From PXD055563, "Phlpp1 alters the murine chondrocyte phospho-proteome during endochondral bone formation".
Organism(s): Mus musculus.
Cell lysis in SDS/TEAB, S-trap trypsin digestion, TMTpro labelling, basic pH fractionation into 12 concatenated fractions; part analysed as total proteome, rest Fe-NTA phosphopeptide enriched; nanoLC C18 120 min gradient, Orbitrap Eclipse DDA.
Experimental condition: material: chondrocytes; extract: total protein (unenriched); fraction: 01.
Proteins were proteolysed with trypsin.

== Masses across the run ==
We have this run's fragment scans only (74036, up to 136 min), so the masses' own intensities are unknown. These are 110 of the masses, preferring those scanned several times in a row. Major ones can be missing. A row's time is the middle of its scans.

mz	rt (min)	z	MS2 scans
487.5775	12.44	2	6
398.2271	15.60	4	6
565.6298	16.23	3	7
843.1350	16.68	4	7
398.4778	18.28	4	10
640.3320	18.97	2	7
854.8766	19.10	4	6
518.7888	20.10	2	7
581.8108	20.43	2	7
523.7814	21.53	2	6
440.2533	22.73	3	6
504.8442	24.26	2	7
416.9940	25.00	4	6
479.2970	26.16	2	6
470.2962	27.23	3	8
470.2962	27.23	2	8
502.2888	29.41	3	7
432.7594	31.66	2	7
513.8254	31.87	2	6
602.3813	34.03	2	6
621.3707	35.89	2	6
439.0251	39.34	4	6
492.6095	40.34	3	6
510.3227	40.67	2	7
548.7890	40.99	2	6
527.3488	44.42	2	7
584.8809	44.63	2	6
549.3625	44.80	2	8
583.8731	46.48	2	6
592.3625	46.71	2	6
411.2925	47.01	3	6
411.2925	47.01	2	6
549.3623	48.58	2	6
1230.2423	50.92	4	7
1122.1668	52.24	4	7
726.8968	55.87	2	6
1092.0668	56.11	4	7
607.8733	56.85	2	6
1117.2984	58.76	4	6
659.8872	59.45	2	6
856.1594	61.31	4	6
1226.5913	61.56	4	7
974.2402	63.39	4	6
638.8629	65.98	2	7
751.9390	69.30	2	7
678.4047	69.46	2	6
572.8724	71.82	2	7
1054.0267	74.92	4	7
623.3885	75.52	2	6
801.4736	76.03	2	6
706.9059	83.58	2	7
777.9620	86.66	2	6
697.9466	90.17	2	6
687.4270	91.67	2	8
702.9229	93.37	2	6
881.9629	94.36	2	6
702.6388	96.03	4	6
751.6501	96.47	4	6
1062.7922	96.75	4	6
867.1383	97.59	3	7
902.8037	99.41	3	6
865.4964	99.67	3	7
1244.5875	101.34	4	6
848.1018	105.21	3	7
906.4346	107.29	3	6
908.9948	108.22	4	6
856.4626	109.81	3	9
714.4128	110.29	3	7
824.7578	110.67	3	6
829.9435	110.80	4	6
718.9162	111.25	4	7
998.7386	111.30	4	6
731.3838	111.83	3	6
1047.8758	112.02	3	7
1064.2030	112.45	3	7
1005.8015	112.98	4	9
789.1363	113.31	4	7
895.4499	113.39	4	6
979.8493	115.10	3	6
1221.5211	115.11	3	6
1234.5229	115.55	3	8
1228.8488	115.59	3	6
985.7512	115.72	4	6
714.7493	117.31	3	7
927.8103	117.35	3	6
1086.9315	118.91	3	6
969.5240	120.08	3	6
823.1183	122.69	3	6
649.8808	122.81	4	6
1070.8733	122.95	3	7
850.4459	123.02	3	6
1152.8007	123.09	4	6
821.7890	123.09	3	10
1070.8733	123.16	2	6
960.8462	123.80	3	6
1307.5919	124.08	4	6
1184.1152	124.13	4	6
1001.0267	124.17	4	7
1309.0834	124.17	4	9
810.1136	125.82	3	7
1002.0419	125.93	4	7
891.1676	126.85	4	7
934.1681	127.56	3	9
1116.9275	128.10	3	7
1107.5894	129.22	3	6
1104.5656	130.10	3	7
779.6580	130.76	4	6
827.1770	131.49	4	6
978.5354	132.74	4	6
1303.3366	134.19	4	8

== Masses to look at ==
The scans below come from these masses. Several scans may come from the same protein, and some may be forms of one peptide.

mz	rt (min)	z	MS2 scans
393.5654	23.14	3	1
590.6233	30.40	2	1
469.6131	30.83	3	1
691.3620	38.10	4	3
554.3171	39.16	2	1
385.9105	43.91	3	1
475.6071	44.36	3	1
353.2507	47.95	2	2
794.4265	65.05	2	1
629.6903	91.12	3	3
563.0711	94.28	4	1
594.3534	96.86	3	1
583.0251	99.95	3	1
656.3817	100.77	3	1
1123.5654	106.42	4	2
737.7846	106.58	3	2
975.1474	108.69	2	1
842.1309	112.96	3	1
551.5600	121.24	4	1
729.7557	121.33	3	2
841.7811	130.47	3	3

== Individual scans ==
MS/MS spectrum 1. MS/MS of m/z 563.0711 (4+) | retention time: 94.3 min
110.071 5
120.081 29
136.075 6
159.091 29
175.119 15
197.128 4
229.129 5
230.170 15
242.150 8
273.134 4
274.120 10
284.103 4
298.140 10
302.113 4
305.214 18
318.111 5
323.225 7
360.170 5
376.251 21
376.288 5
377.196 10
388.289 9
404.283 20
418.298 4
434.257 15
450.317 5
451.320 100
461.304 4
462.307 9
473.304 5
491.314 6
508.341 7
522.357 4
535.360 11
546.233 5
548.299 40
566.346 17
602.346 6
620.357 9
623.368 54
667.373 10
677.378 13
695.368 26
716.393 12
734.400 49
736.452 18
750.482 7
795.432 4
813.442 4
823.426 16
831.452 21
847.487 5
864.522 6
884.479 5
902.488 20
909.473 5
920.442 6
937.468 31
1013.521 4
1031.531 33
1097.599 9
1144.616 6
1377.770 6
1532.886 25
Likeliest peptide: (+304.21)-VSEGGPAEIAGLQIGDK(+304.21)
ID confidence: 99%
From: Tax1-binding protein 3 (Tax1bp3, Q9DBG9)
Fragment matches:
110.071 5 none
120.081 29 none
136.075 6 none
159.091 29 none
175.119 15 none
197.128 4 none
229.129 5 none
230.170 15 none
242.150 8 internal-LQ
273.134 4 none
274.120 10 none
284.103 4 none
298.140 10 internal-PAE
302.113 4 none
305.214 18 intact tag
318.111 5 none
323.225 7 none
360.170 5 none
376.251 21 none
376.288 5 a1
377.196 10 none
388.289 9 none
404.283 20 b1
418.298 4 none
434.257 15 none
450.317 5 none
451.320 100 y1
461.304 4 none
462.307 9 none
473.304 5 b2-H2O
491.314 6 b2
508.341 7 none
522.357 4 none
535.360 11 none
546.233 5 none
548.299 40 none
566.346 17 y2
602.346 6 b3-H2O
620.357 9 b3
623.368 54 y3
667.373 10 none
677.378 13 b4
695.368 26 none
716.393 12 b5-H2O
734.400 49 b5
736.452 18 y4
750.482 7 none
795.432 4 none
813.442 4 b6-H2O
823.426 16 none
831.452 21 b6
847.487 5 y5-NH3
864.522 6 none
884.479 5 b7-H2O
902.488 20 b7
909.473 5 none
920.442 6 none
937.468 31 none
1013.521 4 b8-H2O
1031.531 33 b8
1097.599 9 none
1144.616 6 b9
1377.770 6 none
1532.886 25 none

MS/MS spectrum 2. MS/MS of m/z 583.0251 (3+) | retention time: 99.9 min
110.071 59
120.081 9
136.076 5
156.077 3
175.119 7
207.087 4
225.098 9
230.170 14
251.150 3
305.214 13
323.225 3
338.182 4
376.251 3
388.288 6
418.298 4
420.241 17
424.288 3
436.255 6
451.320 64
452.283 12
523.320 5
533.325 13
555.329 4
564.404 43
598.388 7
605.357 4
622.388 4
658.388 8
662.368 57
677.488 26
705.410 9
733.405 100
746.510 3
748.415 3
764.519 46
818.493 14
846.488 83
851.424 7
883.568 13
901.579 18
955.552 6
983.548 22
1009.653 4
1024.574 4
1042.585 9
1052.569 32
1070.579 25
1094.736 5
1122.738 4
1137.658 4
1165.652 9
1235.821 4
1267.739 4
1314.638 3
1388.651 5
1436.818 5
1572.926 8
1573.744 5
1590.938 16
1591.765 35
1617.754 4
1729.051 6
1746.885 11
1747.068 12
Likeliest peptide: (+304.21)-DLEALHSLLK(+304.21)
ID confidence: 99%
From: Dystonin (Dst, Q91ZU6)
Fragment matches:
110.071 59 immonium H
120.081 9 none
136.076 5 none
156.077 3 none
175.119 7 none
207.087 4 internal-HS-H2O
225.098 9 internal-HS
230.170 14 none
251.150 3 internal-LH
305.214 13 intact tag
323.225 3 none
338.182 4 internal-LHS
376.251 3 none
388.288 6 none
418.298 4 none
420.241 17 b1
424.288 3 none
436.255 6 none
451.320 64 y1
452.283 12 none
523.320 5 none
533.325 13 b2
555.329 4 none
564.404 43 y2
598.388 7 none
605.357 4 none
622.388 4 none
658.388 8 none
662.368 57 b3
677.488 26 y3
705.410 9 a4
733.405 100 b4
746.510 3 y4-H2O
748.415 3 none
764.519 46 y4
818.493 14 a5
846.488 83 b5
851.424 7 none
883.568 13 y5-H2O
901.579 18 y5
955.552 6 a6
983.548 22 b6
1009.653 4 none
1024.574 4 none
1042.585 9 a7
1052.569 32 b7-H2O
1070.579 25 b7
1094.736 5 none
1122.738 4 none
1137.658 4 none
1165.652 9 b8-H2O
1235.821 4 none
1267.739 4 none
1314.638 3 none
1388.651 5 none
1436.818 5 none
1572.926 8 none
1573.744 5 none
1590.938 16 none
1591.765 35 none
1617.754 4 none
1729.051 6 none
1746.885 11 none
1747.068 12 p

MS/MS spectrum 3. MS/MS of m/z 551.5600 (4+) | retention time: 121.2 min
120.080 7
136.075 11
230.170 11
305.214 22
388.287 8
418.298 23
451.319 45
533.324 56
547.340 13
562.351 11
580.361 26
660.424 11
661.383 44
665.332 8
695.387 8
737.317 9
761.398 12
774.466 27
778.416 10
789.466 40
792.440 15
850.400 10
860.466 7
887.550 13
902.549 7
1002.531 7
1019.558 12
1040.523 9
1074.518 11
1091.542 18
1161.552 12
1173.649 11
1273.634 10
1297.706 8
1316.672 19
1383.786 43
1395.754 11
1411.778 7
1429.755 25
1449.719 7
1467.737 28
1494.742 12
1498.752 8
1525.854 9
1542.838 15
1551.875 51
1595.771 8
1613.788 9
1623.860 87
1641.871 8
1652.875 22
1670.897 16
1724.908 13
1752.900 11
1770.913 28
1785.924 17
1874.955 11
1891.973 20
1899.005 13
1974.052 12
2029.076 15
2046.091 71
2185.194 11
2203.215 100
Likeliest peptide: unassigned

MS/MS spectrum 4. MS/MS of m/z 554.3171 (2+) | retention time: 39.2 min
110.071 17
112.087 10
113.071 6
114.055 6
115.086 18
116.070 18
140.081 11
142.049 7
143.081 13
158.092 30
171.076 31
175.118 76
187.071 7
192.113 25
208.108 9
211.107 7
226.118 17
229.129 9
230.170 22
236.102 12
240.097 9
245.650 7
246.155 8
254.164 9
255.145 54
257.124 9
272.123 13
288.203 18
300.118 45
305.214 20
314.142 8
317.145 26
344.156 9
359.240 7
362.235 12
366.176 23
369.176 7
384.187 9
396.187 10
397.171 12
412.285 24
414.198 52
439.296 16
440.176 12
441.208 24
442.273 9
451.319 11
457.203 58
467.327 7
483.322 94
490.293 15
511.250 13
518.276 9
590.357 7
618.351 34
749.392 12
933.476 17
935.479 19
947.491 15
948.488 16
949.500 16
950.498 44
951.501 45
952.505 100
Likeliest peptide: (+304.21)-GQQMLAR
ID confidence: 98%
From: Dystonin (Dst, Q91ZU6)
Fragment matches:
110.071 17 none
112.087 10 immonium R-NH3
113.071 6 none
114.055 6 none
115.086 18 none
116.070 18 none
140.081 11 none
142.049 7 none
143.081 13 none
158.092 30 y1-NH3
171.076 31 none
175.118 76 y1
187.071 7 none
192.113 25 none
208.108 9 none
211.107 7 none
226.118 17 none
229.129 9 y2-NH3
230.170 22 none
236.102 12 none
240.097 9 none
245.650 7 none
246.155 8 y2
254.164 9 none
255.145 54 none
257.124 9 none
272.123 13 none
288.203 18 none
300.118 45 none
305.214 20 intact tag
314.142 8 none
317.145 26 none
344.156 9 none
359.240 7 y3
362.235 12 b1
366.176 23 none
369.176 7 none
384.187 9 none
396.187 10 none
397.171 12 none
412.285 24 none
414.198 52 none
439.296 16 none
440.176 12 none
441.208 24 none
442.273 9 none
451.319 11 none
457.203 58 none
467.327 7 none
483.322 94 none
490.293 15 b2
511.250 13 none
518.276 9 none
590.357 7 a3
618.351 34 b3
749.392 12 b4
933.476 17 none
935.479 19 none
947.491 15 none
948.488 16 none
949.500 16 none
950.498 44 none
951.501 45 none
952.505 100 none

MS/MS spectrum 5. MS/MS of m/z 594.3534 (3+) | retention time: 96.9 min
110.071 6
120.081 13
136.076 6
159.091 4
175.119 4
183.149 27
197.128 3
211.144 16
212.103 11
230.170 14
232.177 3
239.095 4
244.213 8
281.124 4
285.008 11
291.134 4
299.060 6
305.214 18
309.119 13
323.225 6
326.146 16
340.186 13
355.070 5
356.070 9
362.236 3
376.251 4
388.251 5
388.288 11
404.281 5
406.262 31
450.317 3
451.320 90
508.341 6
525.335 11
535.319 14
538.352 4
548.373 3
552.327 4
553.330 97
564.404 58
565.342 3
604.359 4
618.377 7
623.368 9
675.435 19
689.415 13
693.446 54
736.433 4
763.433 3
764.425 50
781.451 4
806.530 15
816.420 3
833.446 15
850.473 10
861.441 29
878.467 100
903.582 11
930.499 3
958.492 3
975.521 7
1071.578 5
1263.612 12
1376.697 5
Likeliest peptide: (+304.21)-TFPNNPLELK(+304.21)
ID confidence: 99%
From: Dystonin (Dst, Q91ZU6)
Fragment matches:
110.071 6 none
120.081 13 immonium F
136.076 6 none
159.091 4 none
175.119 4 none
183.149 27 internal-PL-CO
197.128 3 none
211.144 16 internal-PL
212.103 11 internal-PN
230.170 14 none
232.177 3 none
239.095 4 none
244.213 8 none
281.124 4 none
285.008 11 none
291.134 4 none
299.060 6 none
305.214 18 intact tag
309.119 13 none
323.225 6 none
326.146 16 internal-PNN
340.186 13 internal-PLE
355.070 5 none
356.070 9 none
362.236 3 none
376.251 4 none
388.251 5 none
388.288 11 none
404.281 5 none
406.262 31 b1
450.317 3 none
451.320 90 y1
508.341 6 none
525.335 11 a2
535.319 14 b2-H2O
538.352 4 none
548.373 3 none
552.327 4 none
553.330 97 b2
564.404 58 y2
565.342 3 none
604.359 4 none
618.377 7 none
623.368 9 none
675.435 19 y3-H2O
689.415 13 none
693.446 54 y3
736.433 4 a4
763.433 3 none
764.425 50 b4
781.451 4 none
806.530 15 y4
816.420 3 none
833.446 15 none
850.473 10 a5
861.441 29 b5-NH3
878.467 100 b5
903.582 11 y5
930.499 3 none
958.492 3 b6-NH3
975.521 7 b6
1071.578 5 b7-NH3
1263.612 12 none
1376.697 5 none

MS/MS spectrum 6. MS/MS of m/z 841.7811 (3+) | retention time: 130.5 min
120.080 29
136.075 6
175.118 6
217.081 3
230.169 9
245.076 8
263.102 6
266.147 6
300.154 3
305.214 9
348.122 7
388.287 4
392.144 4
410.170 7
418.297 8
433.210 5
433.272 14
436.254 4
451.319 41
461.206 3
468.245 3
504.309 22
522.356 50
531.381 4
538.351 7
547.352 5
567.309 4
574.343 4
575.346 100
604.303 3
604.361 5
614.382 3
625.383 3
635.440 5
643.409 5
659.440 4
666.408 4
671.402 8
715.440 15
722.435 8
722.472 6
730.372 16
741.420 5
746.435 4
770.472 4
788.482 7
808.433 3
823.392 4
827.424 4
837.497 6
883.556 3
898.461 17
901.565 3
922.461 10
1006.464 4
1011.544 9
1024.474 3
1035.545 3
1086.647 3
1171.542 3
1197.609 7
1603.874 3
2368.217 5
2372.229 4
Likeliest peptide: (+304.21)-QAAPC(+47.98)VLFFDELDSIAK(+304.21)
ID confidence: 90%
From: Transitional endoplasmic reticulum ATPase (Vcp, Q01853)
Fragment matches:
120.080 29 immonium F
136.075 6 none
175.118 6 none
217.081 3 internal-DE-CO
230.169 9 none
245.076 8 internal-DE
263.102 6 internal-FD
266.147 6 none
300.154 3 none
305.214 9 intact tag
348.122 7 internal-PC(+47.98)V
388.287 4 none
392.144 4 internal-FDE
410.170 7 internal-FFD
418.297 8 none
433.210 5 none
433.272 14 b1
436.254 4 none
451.319 41 y1
461.206 3 internal-PC(+47.98)VL
468.245 3 none
504.309 22 b2
522.356 50 y2
531.381 4 none
538.351 7 none
547.352 5 a3
567.309 4 none
574.343 4 none
575.346 100 b3
604.303 3 none
604.361 5 none
614.382 3 none
625.383 3 none
635.440 5 y3
643.409 5 none
659.440 4 none
666.408 4 none
671.402 8 none
715.440 15 none
722.435 8 none
722.472 6 y4
730.372 16 none
741.420 5 none
746.435 4 none
770.472 4 none
788.482 7 none
808.433 3 none
823.392 4 b5
827.424 4 none
837.497 6 y5
883.556 3 none
898.461 17 none
901.565 3 none
922.461 10 b6
1006.464 4 none
1011.544 9 none
1024.474 3 none
1035.545 3 b7
1086.647 3 none
1171.542 3 none
1197.609 7 none
1603.874 3 none
2368.217 5 none
2372.229 4 none

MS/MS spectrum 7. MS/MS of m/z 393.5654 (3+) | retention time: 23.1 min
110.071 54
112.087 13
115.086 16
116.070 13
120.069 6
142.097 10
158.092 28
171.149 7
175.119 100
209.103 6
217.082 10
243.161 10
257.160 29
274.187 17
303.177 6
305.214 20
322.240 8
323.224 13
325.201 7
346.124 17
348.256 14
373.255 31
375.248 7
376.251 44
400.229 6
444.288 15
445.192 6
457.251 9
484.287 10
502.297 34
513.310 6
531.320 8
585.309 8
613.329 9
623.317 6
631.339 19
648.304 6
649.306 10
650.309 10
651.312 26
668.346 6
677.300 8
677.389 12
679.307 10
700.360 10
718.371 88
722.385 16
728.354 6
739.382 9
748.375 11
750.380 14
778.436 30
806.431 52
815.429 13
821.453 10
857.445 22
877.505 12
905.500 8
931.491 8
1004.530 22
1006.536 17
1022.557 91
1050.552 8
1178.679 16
Likeliest peptide: (+304.21)-RSEEVVR
ID confidence: 99%
From: Tax1-binding protein 3 (Tax1bp3, Q9DBG9)
Fragment matches:
110.071 54 none
112.087 13 immonium R-NH3
115.086 16 none
116.070 13 none
120.069 6 none
142.097 10 none
158.092 28 y1-NH3
171.149 7 none
175.119 100 y1
209.103 6 none
217.082 10 none
243.161 10 none
257.160 29 y2-NH3
274.187 17 y2
303.177 6 none
305.214 20 intact tag
322.240 8 none
323.224 13 none
325.201 7 none
346.124 17 internal-SEE
348.256 14 none
373.255 31 y3
375.248 7 none
376.251 44 none
400.229 6 none
444.288 15 none
445.192 6 internal-SEEV
457.251 9 none
484.287 10 y4-H2O
502.297 34 y4
513.310 6 none
531.320 8 b2-NH3
585.309 8 none
613.329 9 y5-H2O
623.317 6 none
631.339 19 y5
648.304 6 none
649.306 10 none
650.309 10 none
651.312 26 none
668.346 6 none
677.300 8 none
677.389 12 b3
679.307 10 none
700.360 10 y6-H2O
718.371 88 y6
722.385 16 none
728.354 6 none
739.382 9 none
748.375 11 none
750.380 14 none
778.436 30 a4
806.431 52 b4
815.429 13 none
821.453 10 none
857.445 22 none
877.505 12 a5
905.500 8 b5
931.491 8 none
1004.530 22 none
1006.536 17 none
1022.557 91 none
1050.552 8 none
1178.679 16 p

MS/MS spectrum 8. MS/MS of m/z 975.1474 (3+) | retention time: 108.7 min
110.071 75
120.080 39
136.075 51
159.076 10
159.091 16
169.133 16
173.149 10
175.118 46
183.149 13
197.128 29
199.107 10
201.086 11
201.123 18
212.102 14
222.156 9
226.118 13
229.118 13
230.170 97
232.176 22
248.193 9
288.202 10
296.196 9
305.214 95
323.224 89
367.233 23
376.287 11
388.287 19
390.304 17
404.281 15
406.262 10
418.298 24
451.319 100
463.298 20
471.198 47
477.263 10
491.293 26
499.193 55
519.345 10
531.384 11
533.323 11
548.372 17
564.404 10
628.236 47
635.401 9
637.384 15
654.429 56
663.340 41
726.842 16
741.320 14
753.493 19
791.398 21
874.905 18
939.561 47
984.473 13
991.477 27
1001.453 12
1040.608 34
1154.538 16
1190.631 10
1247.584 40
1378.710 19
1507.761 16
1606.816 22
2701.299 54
Likeliest peptide: unassigned

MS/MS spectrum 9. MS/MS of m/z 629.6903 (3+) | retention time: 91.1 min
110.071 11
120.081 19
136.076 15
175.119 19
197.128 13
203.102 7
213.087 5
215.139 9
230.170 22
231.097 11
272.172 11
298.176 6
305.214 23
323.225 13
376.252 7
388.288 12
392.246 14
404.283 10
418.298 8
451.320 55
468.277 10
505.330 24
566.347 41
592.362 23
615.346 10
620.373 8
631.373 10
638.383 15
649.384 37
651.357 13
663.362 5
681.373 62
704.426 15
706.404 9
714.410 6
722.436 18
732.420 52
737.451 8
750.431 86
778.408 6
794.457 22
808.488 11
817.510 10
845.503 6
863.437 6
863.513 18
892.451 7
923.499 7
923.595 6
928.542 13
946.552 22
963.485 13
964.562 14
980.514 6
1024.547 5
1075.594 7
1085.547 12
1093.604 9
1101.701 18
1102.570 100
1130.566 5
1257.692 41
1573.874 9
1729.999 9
Likeliest peptide: (+304.21)-SLSGTLTELDDK(+304.21)
ID confidence: 99%
From: Dystonin (Dst, Q91ZU6)
Fragment matches:
110.071 11 none
120.081 19 none
136.076 15 none
175.119 19 none
197.128 13 internal-TL-H2O
203.102 7 internal-TE-CO
213.087 5 internal-TE-H2O
215.139 9 internal-TL
230.170 22 none
231.097 11 internal-TE
272.172 11 none
298.176 6 none
305.214 23 intact tag
323.225 13 none
376.252 7 none
388.288 12 none
392.246 14 b1
404.283 10 none
418.298 8 none
451.320 55 y1
468.277 10 none
505.330 24 b2
566.347 41 y2
592.362 23 b3
615.346 10 none
620.373 8 none
631.373 10 b4-H2O
638.383 15 none
649.384 37 b4
651.357 13 none
663.362 5 y3-H2O
681.373 62 y3
704.426 15 none
706.404 9 none
714.410 6 none
722.436 18 a5
732.420 52 b5-H2O
737.451 8 none
750.431 86 b5
778.408 6 none
794.457 22 y4
808.488 11 none
817.510 10 none
845.503 6 b6-H2O
863.437 6 none
863.513 18 b6
892.451 7 none
923.499 7 y5
923.595 6 none
928.542 13 none
946.552 22 b7-H2O
963.485 13 none
964.562 14 b7
980.514 6 none
1024.547 5 y6
1075.594 7 b8-H2O
1085.547 12 none
1093.604 9 b8
1101.701 18 none
1102.570 100 none
1130.566 5 none
1257.692 41 none
1573.874 9 none
1729.999 9 none

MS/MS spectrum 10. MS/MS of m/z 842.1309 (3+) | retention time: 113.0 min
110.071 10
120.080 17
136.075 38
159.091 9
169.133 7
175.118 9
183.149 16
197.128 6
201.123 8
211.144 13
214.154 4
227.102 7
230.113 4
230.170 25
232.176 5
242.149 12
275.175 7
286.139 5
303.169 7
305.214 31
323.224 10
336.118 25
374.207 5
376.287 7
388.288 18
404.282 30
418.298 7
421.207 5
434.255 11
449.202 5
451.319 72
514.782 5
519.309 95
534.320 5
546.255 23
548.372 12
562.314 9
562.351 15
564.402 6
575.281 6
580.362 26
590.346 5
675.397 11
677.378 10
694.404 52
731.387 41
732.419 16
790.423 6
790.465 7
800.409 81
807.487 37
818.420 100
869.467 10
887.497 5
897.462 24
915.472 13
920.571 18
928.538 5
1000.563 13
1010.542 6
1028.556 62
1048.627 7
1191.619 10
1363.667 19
Likeliest peptide: (+304.21)-VDPDSPLYGDLQLLNEK(+304.21)
ID confidence: 99%
From: Expressed sequence AA414768 (AA414768, A0ABJ3HP67)
Fragment matches:
110.071 10 none
120.080 17 none
136.075 38 immonium Y
159.091 9 none
169.133 7 none
175.118 9 none
183.149 16 internal-PL-CO
197.128 6 none
201.123 8 none
211.144 13 internal-PL
214.154 4 internal-LQ-CO
227.102 7 none
230.113 4 none
230.170 25 none
232.176 5 none
242.149 12 internal-LQ
275.175 7 none
286.139 5 internal-GDL
303.169 7 none
305.214 31 intact tag
323.224 10 none
336.118 25 internal-YGD
374.207 5 internal-PLY
376.287 7 a1
388.288 18 none
404.282 30 b1
418.298 7 none
421.207 5 none
434.255 11 none
449.202 5 internal-LYGD
451.319 72 y1
514.782 5 none
519.309 95 b2
534.320 5 none
546.255 23 internal-PLYGD
548.372 12 none
562.314 9 none
562.351 15 y2-H2O
564.402 6 none
575.281 6 none
580.362 26 y2
590.346 5 none
675.397 11 none
677.378 10 y3-NH3
694.404 52 y3
731.387 41 b4
732.419 16 none
790.423 6 a5
790.465 7 y4-NH3
800.409 81 b5-H2O
807.487 37 y4
818.420 100 b5
869.467 10 none
887.497 5 none
897.462 24 b6-H2O
915.472 13 b6
920.571 18 y5
928.538 5 none
1000.563 13 a7
1010.542 6 b7-H2O
1028.556 62 b7
1048.627 7 y6
1191.619 10 b8
1363.667 19 b10

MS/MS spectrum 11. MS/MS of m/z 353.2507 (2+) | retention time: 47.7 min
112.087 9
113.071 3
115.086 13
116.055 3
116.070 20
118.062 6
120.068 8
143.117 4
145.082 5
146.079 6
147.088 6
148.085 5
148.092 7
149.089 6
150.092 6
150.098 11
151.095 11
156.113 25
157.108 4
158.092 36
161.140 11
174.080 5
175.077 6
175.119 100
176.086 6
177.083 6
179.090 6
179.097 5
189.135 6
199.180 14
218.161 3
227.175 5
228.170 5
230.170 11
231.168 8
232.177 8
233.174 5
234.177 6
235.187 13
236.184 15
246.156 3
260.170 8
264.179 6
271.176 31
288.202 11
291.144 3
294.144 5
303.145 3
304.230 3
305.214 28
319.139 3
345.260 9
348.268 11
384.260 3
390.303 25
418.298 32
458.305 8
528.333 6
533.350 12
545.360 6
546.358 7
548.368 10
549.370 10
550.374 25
Likeliest peptide: none found

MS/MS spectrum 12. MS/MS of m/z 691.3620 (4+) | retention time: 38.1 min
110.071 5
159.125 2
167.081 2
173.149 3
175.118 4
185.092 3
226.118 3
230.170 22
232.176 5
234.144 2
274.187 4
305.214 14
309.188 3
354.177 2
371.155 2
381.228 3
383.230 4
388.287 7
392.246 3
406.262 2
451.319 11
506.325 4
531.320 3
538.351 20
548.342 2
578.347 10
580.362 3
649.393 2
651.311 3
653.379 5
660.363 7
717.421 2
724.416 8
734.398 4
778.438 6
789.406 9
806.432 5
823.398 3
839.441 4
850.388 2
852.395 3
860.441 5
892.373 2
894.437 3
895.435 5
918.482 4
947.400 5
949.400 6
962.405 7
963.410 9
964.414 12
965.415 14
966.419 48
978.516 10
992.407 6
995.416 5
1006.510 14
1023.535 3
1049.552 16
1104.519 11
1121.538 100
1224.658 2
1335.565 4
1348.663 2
Likeliest peptide: (+304.21)-SREEAEDPSADK(+304.21)DADSK(+304.21)
ID confidence: 99%
From: Bromodomain PHD finger transcription factor (Bptf, A2A654)
Fragment matches:
110.071 5 none
159.125 2 none
167.081 2 internal-PS-H2O
173.149 3 none
175.118 4 none
185.092 3 internal-PS
226.118 3 none
230.170 22 none
232.176 5 none
234.144 2 none
274.187 4 none
305.214 14 intact tag
309.188 3 none
354.177 2 none
371.155 2 internal-DPSA
381.228 3 none
383.230 4 none
388.287 7 none
392.246 3 b1
406.262 2 none
451.319 11 y1
506.325 4 none
531.320 3 b2-NH3
538.351 20 y2
548.342 2 b2
578.347 10 none
580.362 3 none
649.393 2 a3
651.311 3 none
653.379 5 y3
660.363 7 b3-NH3
717.421 2 none
724.416 8 y4
734.398 4 internal-ADK(+304.21)D
778.438 6 a4
789.406 9 b4-NH3
806.432 5 b4
823.398 3 none
839.441 4 y5
850.388 2 none
852.395 3 none
860.441 5 b5-NH3
892.373 2 none
894.437 3 none
895.435 5 none
918.482 4 internal-PSADK(+304.21)D
947.400 5 none
949.400 6 none
962.405 7 none
963.410 9 none
964.414 12 none
965.415 14 none
966.419 48 none
978.516 10 a6
992.407 6 none
995.416 5 none
1006.510 14 b6
1023.535 3 none
1049.552 16 none
1104.519 11 b7-NH3
1121.538 100 b7
1224.658 2 none
1335.565 4 none
1348.663 2 none

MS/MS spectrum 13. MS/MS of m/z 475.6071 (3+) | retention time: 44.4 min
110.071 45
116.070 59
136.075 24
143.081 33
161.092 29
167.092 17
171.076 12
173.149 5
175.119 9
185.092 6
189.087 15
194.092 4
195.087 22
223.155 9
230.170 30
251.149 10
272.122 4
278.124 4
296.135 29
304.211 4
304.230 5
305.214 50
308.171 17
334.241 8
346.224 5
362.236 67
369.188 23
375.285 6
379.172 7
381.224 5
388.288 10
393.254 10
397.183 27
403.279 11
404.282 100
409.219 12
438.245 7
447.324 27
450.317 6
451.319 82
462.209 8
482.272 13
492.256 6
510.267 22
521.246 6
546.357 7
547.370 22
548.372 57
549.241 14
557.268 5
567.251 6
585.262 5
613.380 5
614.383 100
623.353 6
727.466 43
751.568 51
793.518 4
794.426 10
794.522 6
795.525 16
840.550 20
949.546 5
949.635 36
Likeliest peptide: not identified

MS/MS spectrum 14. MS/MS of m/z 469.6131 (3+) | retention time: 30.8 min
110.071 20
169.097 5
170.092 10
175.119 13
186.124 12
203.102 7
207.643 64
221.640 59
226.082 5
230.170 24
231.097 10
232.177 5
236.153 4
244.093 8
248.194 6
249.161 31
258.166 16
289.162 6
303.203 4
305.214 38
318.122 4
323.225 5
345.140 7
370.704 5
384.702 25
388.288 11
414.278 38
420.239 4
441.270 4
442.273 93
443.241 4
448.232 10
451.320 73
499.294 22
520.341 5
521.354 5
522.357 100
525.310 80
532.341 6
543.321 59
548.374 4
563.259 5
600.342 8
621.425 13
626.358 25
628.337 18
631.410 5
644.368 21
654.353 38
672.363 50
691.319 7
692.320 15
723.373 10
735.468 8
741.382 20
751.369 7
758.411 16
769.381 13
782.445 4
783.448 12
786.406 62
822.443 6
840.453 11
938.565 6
Likeliest peptide: (+304.21)-HTENVAK(+304.21)
ID confidence: 99%
From: Transcriptional repressor CTCF (Ctcf, Q61164)
Fragment matches:
110.071 20 immonium H
169.097 5 none
170.092 10 none
175.119 13 none
186.124 12 none
203.102 7 internal-TE-CO
207.643 64 none
221.640 59 b1++
226.082 5 internal-EN-H2O
230.170 24 none
231.097 10 internal-TE
232.177 5 none
236.153 4 none
244.093 8 internal-EN
248.194 6 none
249.161 31 none
258.166 16 none
289.162 6 none
303.203 4 none
305.214 38 intact tag
318.122 4 none
323.225 5 none
345.140 7 internal-TEN
370.704 5 none
384.702 25 b4-H2O++
388.288 11 none
414.278 38 a1
420.239 4 none
441.270 4 none
442.273 93 b1
443.241 4 b5++
448.232 10 none
451.320 73 y1
499.294 22 none
520.341 5 none
521.354 5 none
522.357 100 y2
525.310 80 b2-H2O
532.341 6 none
543.321 59 b2
548.374 4 none
563.259 5 none
600.342 8 none
621.425 13 y3
626.358 25 none
628.337 18 none
631.410 5 none
644.368 21 a3
654.353 38 b3-H2O
672.363 50 b3
691.319 7 none
692.320 15 none
723.373 10 none
735.468 8 y4
741.382 20 none
751.369 7 none
758.411 16 a4
769.381 13 b4-NH3
782.445 4 none
783.448 12 none
786.406 62 b4
822.443 6 none
840.453 11 none
938.565 6 none

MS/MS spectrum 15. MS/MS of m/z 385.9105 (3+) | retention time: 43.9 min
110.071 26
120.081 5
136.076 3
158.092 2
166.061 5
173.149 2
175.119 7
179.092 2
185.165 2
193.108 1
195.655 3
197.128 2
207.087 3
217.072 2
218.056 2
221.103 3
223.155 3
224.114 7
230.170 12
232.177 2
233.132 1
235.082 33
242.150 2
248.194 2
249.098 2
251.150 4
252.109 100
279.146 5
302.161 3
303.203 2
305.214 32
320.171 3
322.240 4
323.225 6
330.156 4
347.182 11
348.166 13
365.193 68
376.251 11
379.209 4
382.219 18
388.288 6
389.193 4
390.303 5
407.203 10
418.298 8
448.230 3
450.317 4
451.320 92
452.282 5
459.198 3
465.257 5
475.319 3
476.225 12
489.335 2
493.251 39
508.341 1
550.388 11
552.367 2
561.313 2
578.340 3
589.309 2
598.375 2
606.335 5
Likeliest peptide: NHIQLVK(+304.21)
ID confidence: 98%
From: Diablo IAP-binding mitochondrial protein (Diablo, Q9JIQ3)
Fragment matches:
110.071 26 immonium H
120.081 5 none
136.076 3 none
158.092 2 none
166.061 5 none
173.149 2 none
175.119 7 none
179.092 2 none
185.165 2 none
193.108 1 none
195.655 3 none
197.128 2 none
207.087 3 none
217.072 2 none
218.056 2 none
221.103 3 none
223.155 3 internal-HI-CO
224.114 7 a2
230.170 12 none
232.177 2 none
233.132 1 none
235.082 33 b2-NH3
242.150 2 internal-IQ
248.194 2 none
249.098 2 none
251.150 4 internal-HI
252.109 100 b2
279.146 5 none
302.161 3 none
303.203 2 none
305.214 32 intact tag
320.171 3 none
322.240 4 none
323.225 6 none
330.156 4 none
347.182 11 b3-H2O
348.166 13 b3-NH3
365.193 68 b3
376.251 11 none
379.209 4 internal-HIQ
382.219 18 none
388.288 6 none
389.193 4 none
390.303 5 none
407.203 10 none
418.298 8 none
448.230 3 none
450.317 4 none
451.320 92 y1
452.282 5 none
459.198 3 none
465.257 5 a4
475.319 3 none
476.225 12 b4-NH3
489.335 2 none
493.251 39 b4
508.341 1 none
550.388 11 y2
552.367 2 none
561.313 2 none
578.340 3 a5
589.309 2 b5-NH3
598.375 2 none
606.335 5 b5

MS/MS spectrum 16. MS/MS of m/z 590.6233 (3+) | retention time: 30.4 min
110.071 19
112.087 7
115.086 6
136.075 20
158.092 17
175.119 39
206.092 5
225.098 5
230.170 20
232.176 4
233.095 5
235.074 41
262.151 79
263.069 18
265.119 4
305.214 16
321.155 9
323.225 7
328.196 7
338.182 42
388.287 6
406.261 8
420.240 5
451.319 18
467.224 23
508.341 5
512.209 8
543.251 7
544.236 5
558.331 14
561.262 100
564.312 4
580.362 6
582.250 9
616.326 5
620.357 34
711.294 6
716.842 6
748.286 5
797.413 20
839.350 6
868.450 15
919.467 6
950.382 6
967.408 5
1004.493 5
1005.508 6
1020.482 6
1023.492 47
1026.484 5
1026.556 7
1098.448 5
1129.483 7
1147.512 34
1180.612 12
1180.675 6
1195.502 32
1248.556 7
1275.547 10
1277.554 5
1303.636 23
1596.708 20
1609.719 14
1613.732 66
Likeliest peptide: (+304.21)-NRPMQQEDEYR
ID confidence: 99%
From: Autophagy-related protein 2 homolog B (Atg2b, Q80XK6)
Fragment matches:
110.071 19 none
112.087 7 immonium R-NH3
115.086 6 none
136.075 20 immonium Y
158.092 17 y1-NH3
175.119 39 y1
206.092 5 none
225.098 5 none
230.170 20 none
232.176 4 none
233.095 5 none
235.074 41 none
262.151 79 none
263.069 18 none
265.119 4 none
305.214 16 intact tag
321.155 9 y2-NH3
323.225 7 none
328.196 7 b3-NH3++
338.182 42 y2
388.287 6 none
406.261 8 none
420.240 5 none
451.319 18 none
467.224 23 y3
508.341 5 none
512.209 8 none
543.251 7 none
544.236 5 none
558.331 14 b2-NH3
561.262 100 none
564.312 4 none
580.362 6 none
582.250 9 y4
616.326 5 none
620.357 34 none
711.294 6 y5
716.842 6 b9++
748.286 5 none
797.413 20 none
839.350 6 y6
868.450 15 none
919.467 6 none
950.382 6 y7-NH3
967.408 5 y7
1004.493 5 none
1005.508 6 none
1020.482 6 none
1023.492 47 none
1026.484 5 none
1026.556 7 none
1098.448 5 y8
1129.483 7 none
1147.512 34 none
1180.612 12 none
1180.675 6 none
1195.502 32 y9
1248.556 7 none
1275.547 10 none
1277.554 5 none
1303.636 23 b8
1596.708 20 none
1609.719 14 none
1613.732 66 none

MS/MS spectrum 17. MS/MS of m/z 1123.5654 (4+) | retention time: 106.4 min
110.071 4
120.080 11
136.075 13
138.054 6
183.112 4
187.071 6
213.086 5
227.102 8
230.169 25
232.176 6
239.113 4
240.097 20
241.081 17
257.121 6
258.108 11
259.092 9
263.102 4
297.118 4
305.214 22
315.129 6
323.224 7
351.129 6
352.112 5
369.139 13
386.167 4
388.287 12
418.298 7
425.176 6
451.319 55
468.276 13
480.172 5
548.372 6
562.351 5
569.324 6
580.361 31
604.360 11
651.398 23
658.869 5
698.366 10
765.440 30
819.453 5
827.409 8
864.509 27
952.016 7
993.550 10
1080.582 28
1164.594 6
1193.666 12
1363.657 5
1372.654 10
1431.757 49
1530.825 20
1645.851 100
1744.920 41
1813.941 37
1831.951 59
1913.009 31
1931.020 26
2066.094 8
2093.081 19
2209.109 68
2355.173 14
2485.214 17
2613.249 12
Likeliest peptide: (+304.21)-YTEEGK(+304.21)DVDVSVYDFEEEQQEGLLSEVNAEK(+304.21)
ID confidence: 99%
From: Transcriptional repressor CTCF (Ctcf, Q61164)
Fragment matches:
110.071 4 none
120.080 11 immonium F
136.075 13 immonium Y
138.054 6 none
183.112 4 none
187.071 6 internal-EG
213.086 5 none
227.102 8 none
230.169 25 none
232.176 6 none
239.113 4 none
240.097 20 internal-EQ-H2O
241.081 17 internal-EE-H2O
257.121 6 none
258.108 11 internal-EQ
259.092 9 internal-EE
263.102 4 internal-DF
297.118 4 internal-QEG-H2O
305.214 22 intact tag
315.129 6 internal-QEG
323.224 7 none
351.129 6 none
352.112 5 none
369.139 13 none
386.167 4 internal-EQQ
388.287 12 none
418.298 7 none
425.176 6 none
451.319 55 y1
468.276 13 b1
480.172 5 none
548.372 6 none
562.351 5 y2-H2O
569.324 6 b2
580.361 31 y2
604.360 11 none
651.398 23 y3
658.869 5 b6++
698.366 10 b3
765.440 30 y4
819.453 5 none
827.409 8 b4
864.509 27 y5
952.016 7 none
993.550 10 y6
1080.582 28 y7
1164.594 6 none
1193.666 12 y8
1363.657 5 none
1372.654 10 none
1431.757 49 b7
1530.825 20 b8
1645.851 100 b9
1744.920 41 b10
1813.941 37 b11-H2O
1831.951 59 b11
1913.009 31 b12-H2O
1931.020 26 b12
2066.094 8 none
2093.081 19 none
2209.109 68 b14
2355.173 14 none
2485.214 17 b16
2613.249 12 none

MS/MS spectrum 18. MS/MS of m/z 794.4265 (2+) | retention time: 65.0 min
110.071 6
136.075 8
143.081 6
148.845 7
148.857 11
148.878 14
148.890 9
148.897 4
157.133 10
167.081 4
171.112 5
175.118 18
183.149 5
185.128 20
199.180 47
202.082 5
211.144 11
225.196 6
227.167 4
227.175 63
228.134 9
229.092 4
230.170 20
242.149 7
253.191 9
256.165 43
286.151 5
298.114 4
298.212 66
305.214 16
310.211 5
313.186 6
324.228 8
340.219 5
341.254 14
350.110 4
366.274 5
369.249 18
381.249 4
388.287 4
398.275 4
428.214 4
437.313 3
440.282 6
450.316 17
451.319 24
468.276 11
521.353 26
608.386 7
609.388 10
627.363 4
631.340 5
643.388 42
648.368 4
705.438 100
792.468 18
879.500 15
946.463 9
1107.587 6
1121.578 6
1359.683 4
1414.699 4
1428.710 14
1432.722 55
Likeliest peptide: (+304.21)-YYQADQLVQR
ID confidence: 90%
From: Dystonin (Dst, Q91ZU6)
Fragment matches:
110.071 6 none
136.075 8 immonium Y
143.081 6 none
148.845 7 none
148.857 11 none
148.878 14 none
148.890 9 none
148.897 4 none
157.133 10 none
167.081 4 none
171.112 5 none
175.118 18 y1
183.149 5 none
185.128 20 none
199.180 47 none
202.082 5 none
211.144 11 none
225.196 6 none
227.167 4 none
227.175 63 none
228.134 9 none
229.092 4 none
230.170 20 none
242.149 7 none
253.191 9 none
256.165 43 none
286.151 5 y2-NH3
298.114 4 none
298.212 66 none
305.214 16 intact tag
310.211 5 none
313.186 6 none
324.228 8 none
340.219 5 none
341.254 14 none
350.110 4 none
366.274 5 none
369.249 18 none
381.249 4 none
388.287 4 none
398.275 4 none
428.214 4 none
437.313 3 none
440.282 6 a1
450.316 17 none
451.319 24 none
468.276 11 b1
521.353 26 none
608.386 7 none
609.388 10 none
627.363 4 none
631.340 5 b2
643.388 42 y5
648.368 4 none
705.438 100 none
792.468 18 none
879.500 15 none
946.463 9 none
1107.587 6 none
1121.578 6 none
1359.683 4 none
1414.699 4 none
1428.710 14 none
1432.722 55 none

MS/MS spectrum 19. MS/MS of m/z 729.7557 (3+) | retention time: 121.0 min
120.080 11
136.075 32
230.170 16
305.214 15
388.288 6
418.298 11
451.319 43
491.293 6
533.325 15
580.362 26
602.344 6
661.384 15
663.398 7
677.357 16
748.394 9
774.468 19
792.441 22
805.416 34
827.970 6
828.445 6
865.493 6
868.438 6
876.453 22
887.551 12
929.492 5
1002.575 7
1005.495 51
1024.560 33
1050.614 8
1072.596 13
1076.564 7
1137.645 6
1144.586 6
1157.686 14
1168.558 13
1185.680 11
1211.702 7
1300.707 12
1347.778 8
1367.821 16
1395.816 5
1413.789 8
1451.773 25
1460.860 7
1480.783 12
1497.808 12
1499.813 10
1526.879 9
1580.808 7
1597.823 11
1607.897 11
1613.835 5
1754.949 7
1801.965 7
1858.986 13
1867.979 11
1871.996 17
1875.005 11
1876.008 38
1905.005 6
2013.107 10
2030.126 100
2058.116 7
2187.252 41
Likeliest peptide: unassigned

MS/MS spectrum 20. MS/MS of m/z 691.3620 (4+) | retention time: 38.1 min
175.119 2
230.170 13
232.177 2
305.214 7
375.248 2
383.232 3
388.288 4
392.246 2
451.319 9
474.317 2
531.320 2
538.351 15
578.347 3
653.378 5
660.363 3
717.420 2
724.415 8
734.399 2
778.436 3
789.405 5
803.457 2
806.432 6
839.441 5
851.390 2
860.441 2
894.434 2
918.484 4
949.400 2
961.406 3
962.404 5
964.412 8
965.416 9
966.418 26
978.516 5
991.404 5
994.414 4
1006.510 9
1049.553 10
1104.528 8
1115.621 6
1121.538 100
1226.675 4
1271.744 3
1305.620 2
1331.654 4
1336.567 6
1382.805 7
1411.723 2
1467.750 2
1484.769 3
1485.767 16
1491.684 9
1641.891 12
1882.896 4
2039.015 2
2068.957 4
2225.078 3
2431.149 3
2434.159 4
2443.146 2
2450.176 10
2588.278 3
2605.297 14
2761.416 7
Same precursor as scan 12 and at about the same time. The peaks in common include that scan's b4, b6, b7, y1, y2, y3, y4 and y5.
Likeliest peptide: (+304.21)-SREEAEDPSADK(+304.21)DADSK(+304.21)
ID confidence: 99%
From: Bromodomain PHD finger transcription factor (Bptf, A2A654)
Fragment matches:
175.119 2 none
230.170 13 none
232.177 2 none
305.214 7 intact tag
375.248 2 none
383.232 3 none
388.288 4 none
392.246 2 b1
451.319 9 y1
474.317 2 none
531.320 2 b2-NH3
538.351 15 y2
578.347 3 none
653.378 5 y3
660.363 3 b3-NH3
717.420 2 none
724.415 8 y4
734.399 2 internal-ADK(+304.21)D
778.436 3 a4
789.405 5 b4-NH3
803.457 2 internal-PSADK(+304.21)
806.432 6 b4
839.441 5 y5
851.390 2 none
860.441 2 b5-NH3
894.434 2 none
918.484 4 internal-PSADK(+304.21)D
949.400 2 none
961.406 3 none
962.404 5 none
964.412 8 none
965.416 9 none
966.418 26 none
978.516 5 a6
991.404 5 none
994.414 4 none
1006.510 9 b6
1049.553 10 none
1104.528 8 none
1115.621 6 none
1121.538 100 b7
1226.675 4 none
1271.744 3 y6
1305.620 2 b9
1331.654 4 none
1336.567 6 none
1382.805 7 none
1411.723 2 none
1467.750 2 none
1484.769 3 none
1485.767 16 none
1491.684 9 b11
1641.891 12 y10
1882.896 4 none
2039.015 2 b13
2068.957 4 none
2225.078 3 b15
2431.149 3 none
2434.159 4 none
2443.146 2 none
2450.176 10 none
2588.278 3 none
2605.297 14 none
2761.416 7 none

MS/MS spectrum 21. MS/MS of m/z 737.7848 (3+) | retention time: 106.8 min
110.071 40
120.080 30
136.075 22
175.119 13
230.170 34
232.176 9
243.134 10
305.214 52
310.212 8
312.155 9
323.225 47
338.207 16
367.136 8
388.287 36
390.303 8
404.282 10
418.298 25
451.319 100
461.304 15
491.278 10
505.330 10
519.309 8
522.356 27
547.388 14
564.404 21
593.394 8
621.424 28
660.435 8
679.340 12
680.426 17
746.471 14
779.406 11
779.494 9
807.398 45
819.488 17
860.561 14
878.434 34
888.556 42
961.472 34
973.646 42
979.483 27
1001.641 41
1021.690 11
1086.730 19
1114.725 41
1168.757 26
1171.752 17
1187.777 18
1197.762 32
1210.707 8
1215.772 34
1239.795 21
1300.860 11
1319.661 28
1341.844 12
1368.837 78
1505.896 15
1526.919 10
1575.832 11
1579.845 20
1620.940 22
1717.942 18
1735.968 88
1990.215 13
Likeliest peptide: (+304.21)-RIVSQLLTLM(+15.99)DGLK(+304.21)
ID confidence: 99%
From: Transitional endoplasmic reticulum ATPase (Vcp, Q01853)
Fragment matches:
110.071 40 none
120.080 30 none
136.075 22 none
175.119 13 none
230.170 34 none
232.176 9 none
243.134 10 none
305.214 52 intact tag
310.212 8 none
312.155 9 none
323.225 47 none
338.207 16 none
367.136 8 none
388.287 36 none
390.303 8 none
404.282 10 none
418.298 25 none
451.319 100 y1
461.304 15 none
491.278 10 none
505.330 10 none
519.309 8 none
522.356 27 none
547.388 14 none
564.404 21 y2
593.394 8 none
621.424 28 y3
660.435 8 none
679.340 12 none
680.426 17 none
746.471 14 none
779.406 11 none
779.494 9 none
807.398 45 none
819.488 17 y5-CH4SO
860.561 14 a5
878.434 34 none
888.556 42 b5
961.472 34 none
973.646 42 a6
979.483 27 none
1001.641 41 b6
1021.690 11 none
1086.730 19 a7
1114.725 41 b7
1168.757 26 none
1171.752 17 none
1187.777 18 a8
1197.762 32 b8-H2O
1210.707 8 y8
1215.772 34 b8
1239.795 21 none
1300.860 11 none
1319.661 28 none
1341.844 12 none
1368.837 78 none
1505.896 15 none
1526.919 10 b11-CH4SO
1575.832 11 none
1579.845 20 none
1620.940 22 none
1717.942 18 none
1735.968 88 none
1990.215 13 none

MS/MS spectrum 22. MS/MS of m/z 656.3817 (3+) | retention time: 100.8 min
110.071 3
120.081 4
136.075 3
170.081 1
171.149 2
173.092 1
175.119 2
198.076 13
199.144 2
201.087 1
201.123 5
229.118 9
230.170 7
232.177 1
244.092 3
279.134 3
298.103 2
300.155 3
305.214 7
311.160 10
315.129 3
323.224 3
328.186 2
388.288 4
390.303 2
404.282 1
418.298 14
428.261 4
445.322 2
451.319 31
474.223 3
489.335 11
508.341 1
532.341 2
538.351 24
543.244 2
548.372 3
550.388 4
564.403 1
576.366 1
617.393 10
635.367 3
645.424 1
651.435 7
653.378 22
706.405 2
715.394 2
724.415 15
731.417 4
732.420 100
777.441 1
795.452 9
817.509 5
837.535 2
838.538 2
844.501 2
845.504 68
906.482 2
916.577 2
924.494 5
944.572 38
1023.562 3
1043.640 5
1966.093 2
Likeliest peptide: (+304.21)-LAQDLVVEAADSK(+304.21)
ID confidence: 99%
From: Dystonin (Dst, Q91ZU6)
Fragment matches:
110.071 3 none
120.081 4 none
136.075 3 none
170.081 1 none
171.149 2 internal-VV-CO
173.092 1 internal-EA-CO
175.119 2 none
198.076 13 none
199.144 2 internal-VV
201.087 1 internal-EA
201.123 5 internal-DL-CO
229.118 9 internal-DL
230.170 7 none
232.177 1 none
244.092 3 internal-QD
279.134 3 none
298.103 2 none
300.155 3 internal-VEA
305.214 7 intact tag
311.160 10 none
315.129 3 internal-AQD
323.224 3 none
328.186 2 internal-DLV
388.288 4 none
390.303 2 a1
404.282 1 none
418.298 14 b1
428.261 4 none
445.322 2 none
451.319 31 y1
474.223 3 none
489.335 11 b2
508.341 1 none
532.341 2 none
538.351 24 y2
543.244 2 none
548.372 3 none
550.388 4 none
564.403 1 none
576.366 1 none
617.393 10 b3
635.367 3 y3-H2O
645.424 1 none
651.435 7 none
653.378 22 y3
706.405 2 y4-H2O
715.394 2 b4-NH3
724.415 15 y4
731.417 4 none
732.420 100 b4
777.441 1 y5-H2O
795.452 9 y5
817.509 5 a5
837.535 2 none
838.538 2 none
844.501 2 none
845.504 68 b5
906.482 2 y6-H2O
916.577 2 a6
924.494 5 y6
944.572 38 b6
1023.562 3 y7
1043.640 5 b7
1966.093 2 none

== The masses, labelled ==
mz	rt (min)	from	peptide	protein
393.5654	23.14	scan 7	(+304.21)-RSEEVVR	Tax1bp3
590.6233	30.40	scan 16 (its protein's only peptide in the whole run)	(+304.21)-NRPMQQEDEYR	Atg2b (rests on one peptide)
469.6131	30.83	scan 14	(+304.21)-HTENVAK(+304.21)	Ctcf
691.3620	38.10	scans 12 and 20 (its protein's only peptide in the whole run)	(+304.21)-SREEAEDPSADK(+304.21)DADSK(+304.21)	Bptf (rests on one peptide)
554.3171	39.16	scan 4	(+304.21)-GQQMLAR	Dst
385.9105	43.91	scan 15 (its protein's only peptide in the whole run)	NHIQLVK(+304.21)	Diablo (rests on one peptide)
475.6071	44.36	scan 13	unassigned	-
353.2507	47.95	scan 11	unassigned	-
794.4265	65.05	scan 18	(+304.21)-YYQADQLVQR	Dst
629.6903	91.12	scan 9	(+304.21)-SLSGTLTELDDK(+304.21)	Dst
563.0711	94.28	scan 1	(+304.21)-VSEGGPAEIAGLQIGDK(+304.21)	Tax1bp3
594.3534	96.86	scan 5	(+304.21)-TFPNNPLELK(+304.21)	Dst
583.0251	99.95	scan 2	(+304.21)-DLEALHSLLK(+304.21)	Dst
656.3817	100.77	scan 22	(+304.21)-LAQDLVVEAADSK(+304.21)	Dst
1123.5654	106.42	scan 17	(+304.21)-YTEEGK(+304.21)DVDVSVYDFEEEQQEGLLSEVNAEK(+304.21)	Ctcf
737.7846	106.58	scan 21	(+304.21)-RIVSQLLTLM(+15.99)DGLK(+304.21)	Vcp
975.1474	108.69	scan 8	unassigned	-
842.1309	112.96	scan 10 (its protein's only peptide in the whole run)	(+304.21)-VDPDSPLYGDLQLLNEK(+304.21)	Expressed sequence AA414768 (A0ABJ3HP67) (rests on one peptide)
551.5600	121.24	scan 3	unassigned	-
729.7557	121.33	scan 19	unassigned	-
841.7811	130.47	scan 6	(+304.21)-QAAPC(+47.98)VLFFDELDSIAK(+304.21)	Vcp

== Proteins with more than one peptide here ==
- Scans 1 and 7: 2 peptides of Tax1-binding protein 3 (Tax1bp3, Q9DBG9). These scans cover residues 60-76 and 100-106 of its 124 residues.
- Scans 2, 4, 5, 9, 18 and 22: 6 peptides of Dystonin (Dst, Q91ZU6). These scans cover residues 298-307, 456-465, 4250-4259, 4678-4689, 5055-5067 and 6372-6378 of its 7393 residues.
- Scans 6 and 21: 2 peptides of Transitional endoplasmic reticulum ATPase (Vcp, Q01853). These scans cover residues 323-336 and 568-584 of its 806 residues.
- Scans 14 and 17: 2 peptides of Transcriptional repressor CTCF (Ctcf, Q61164). These scans cover residues 214-244 and 430-436 of its 736 residues.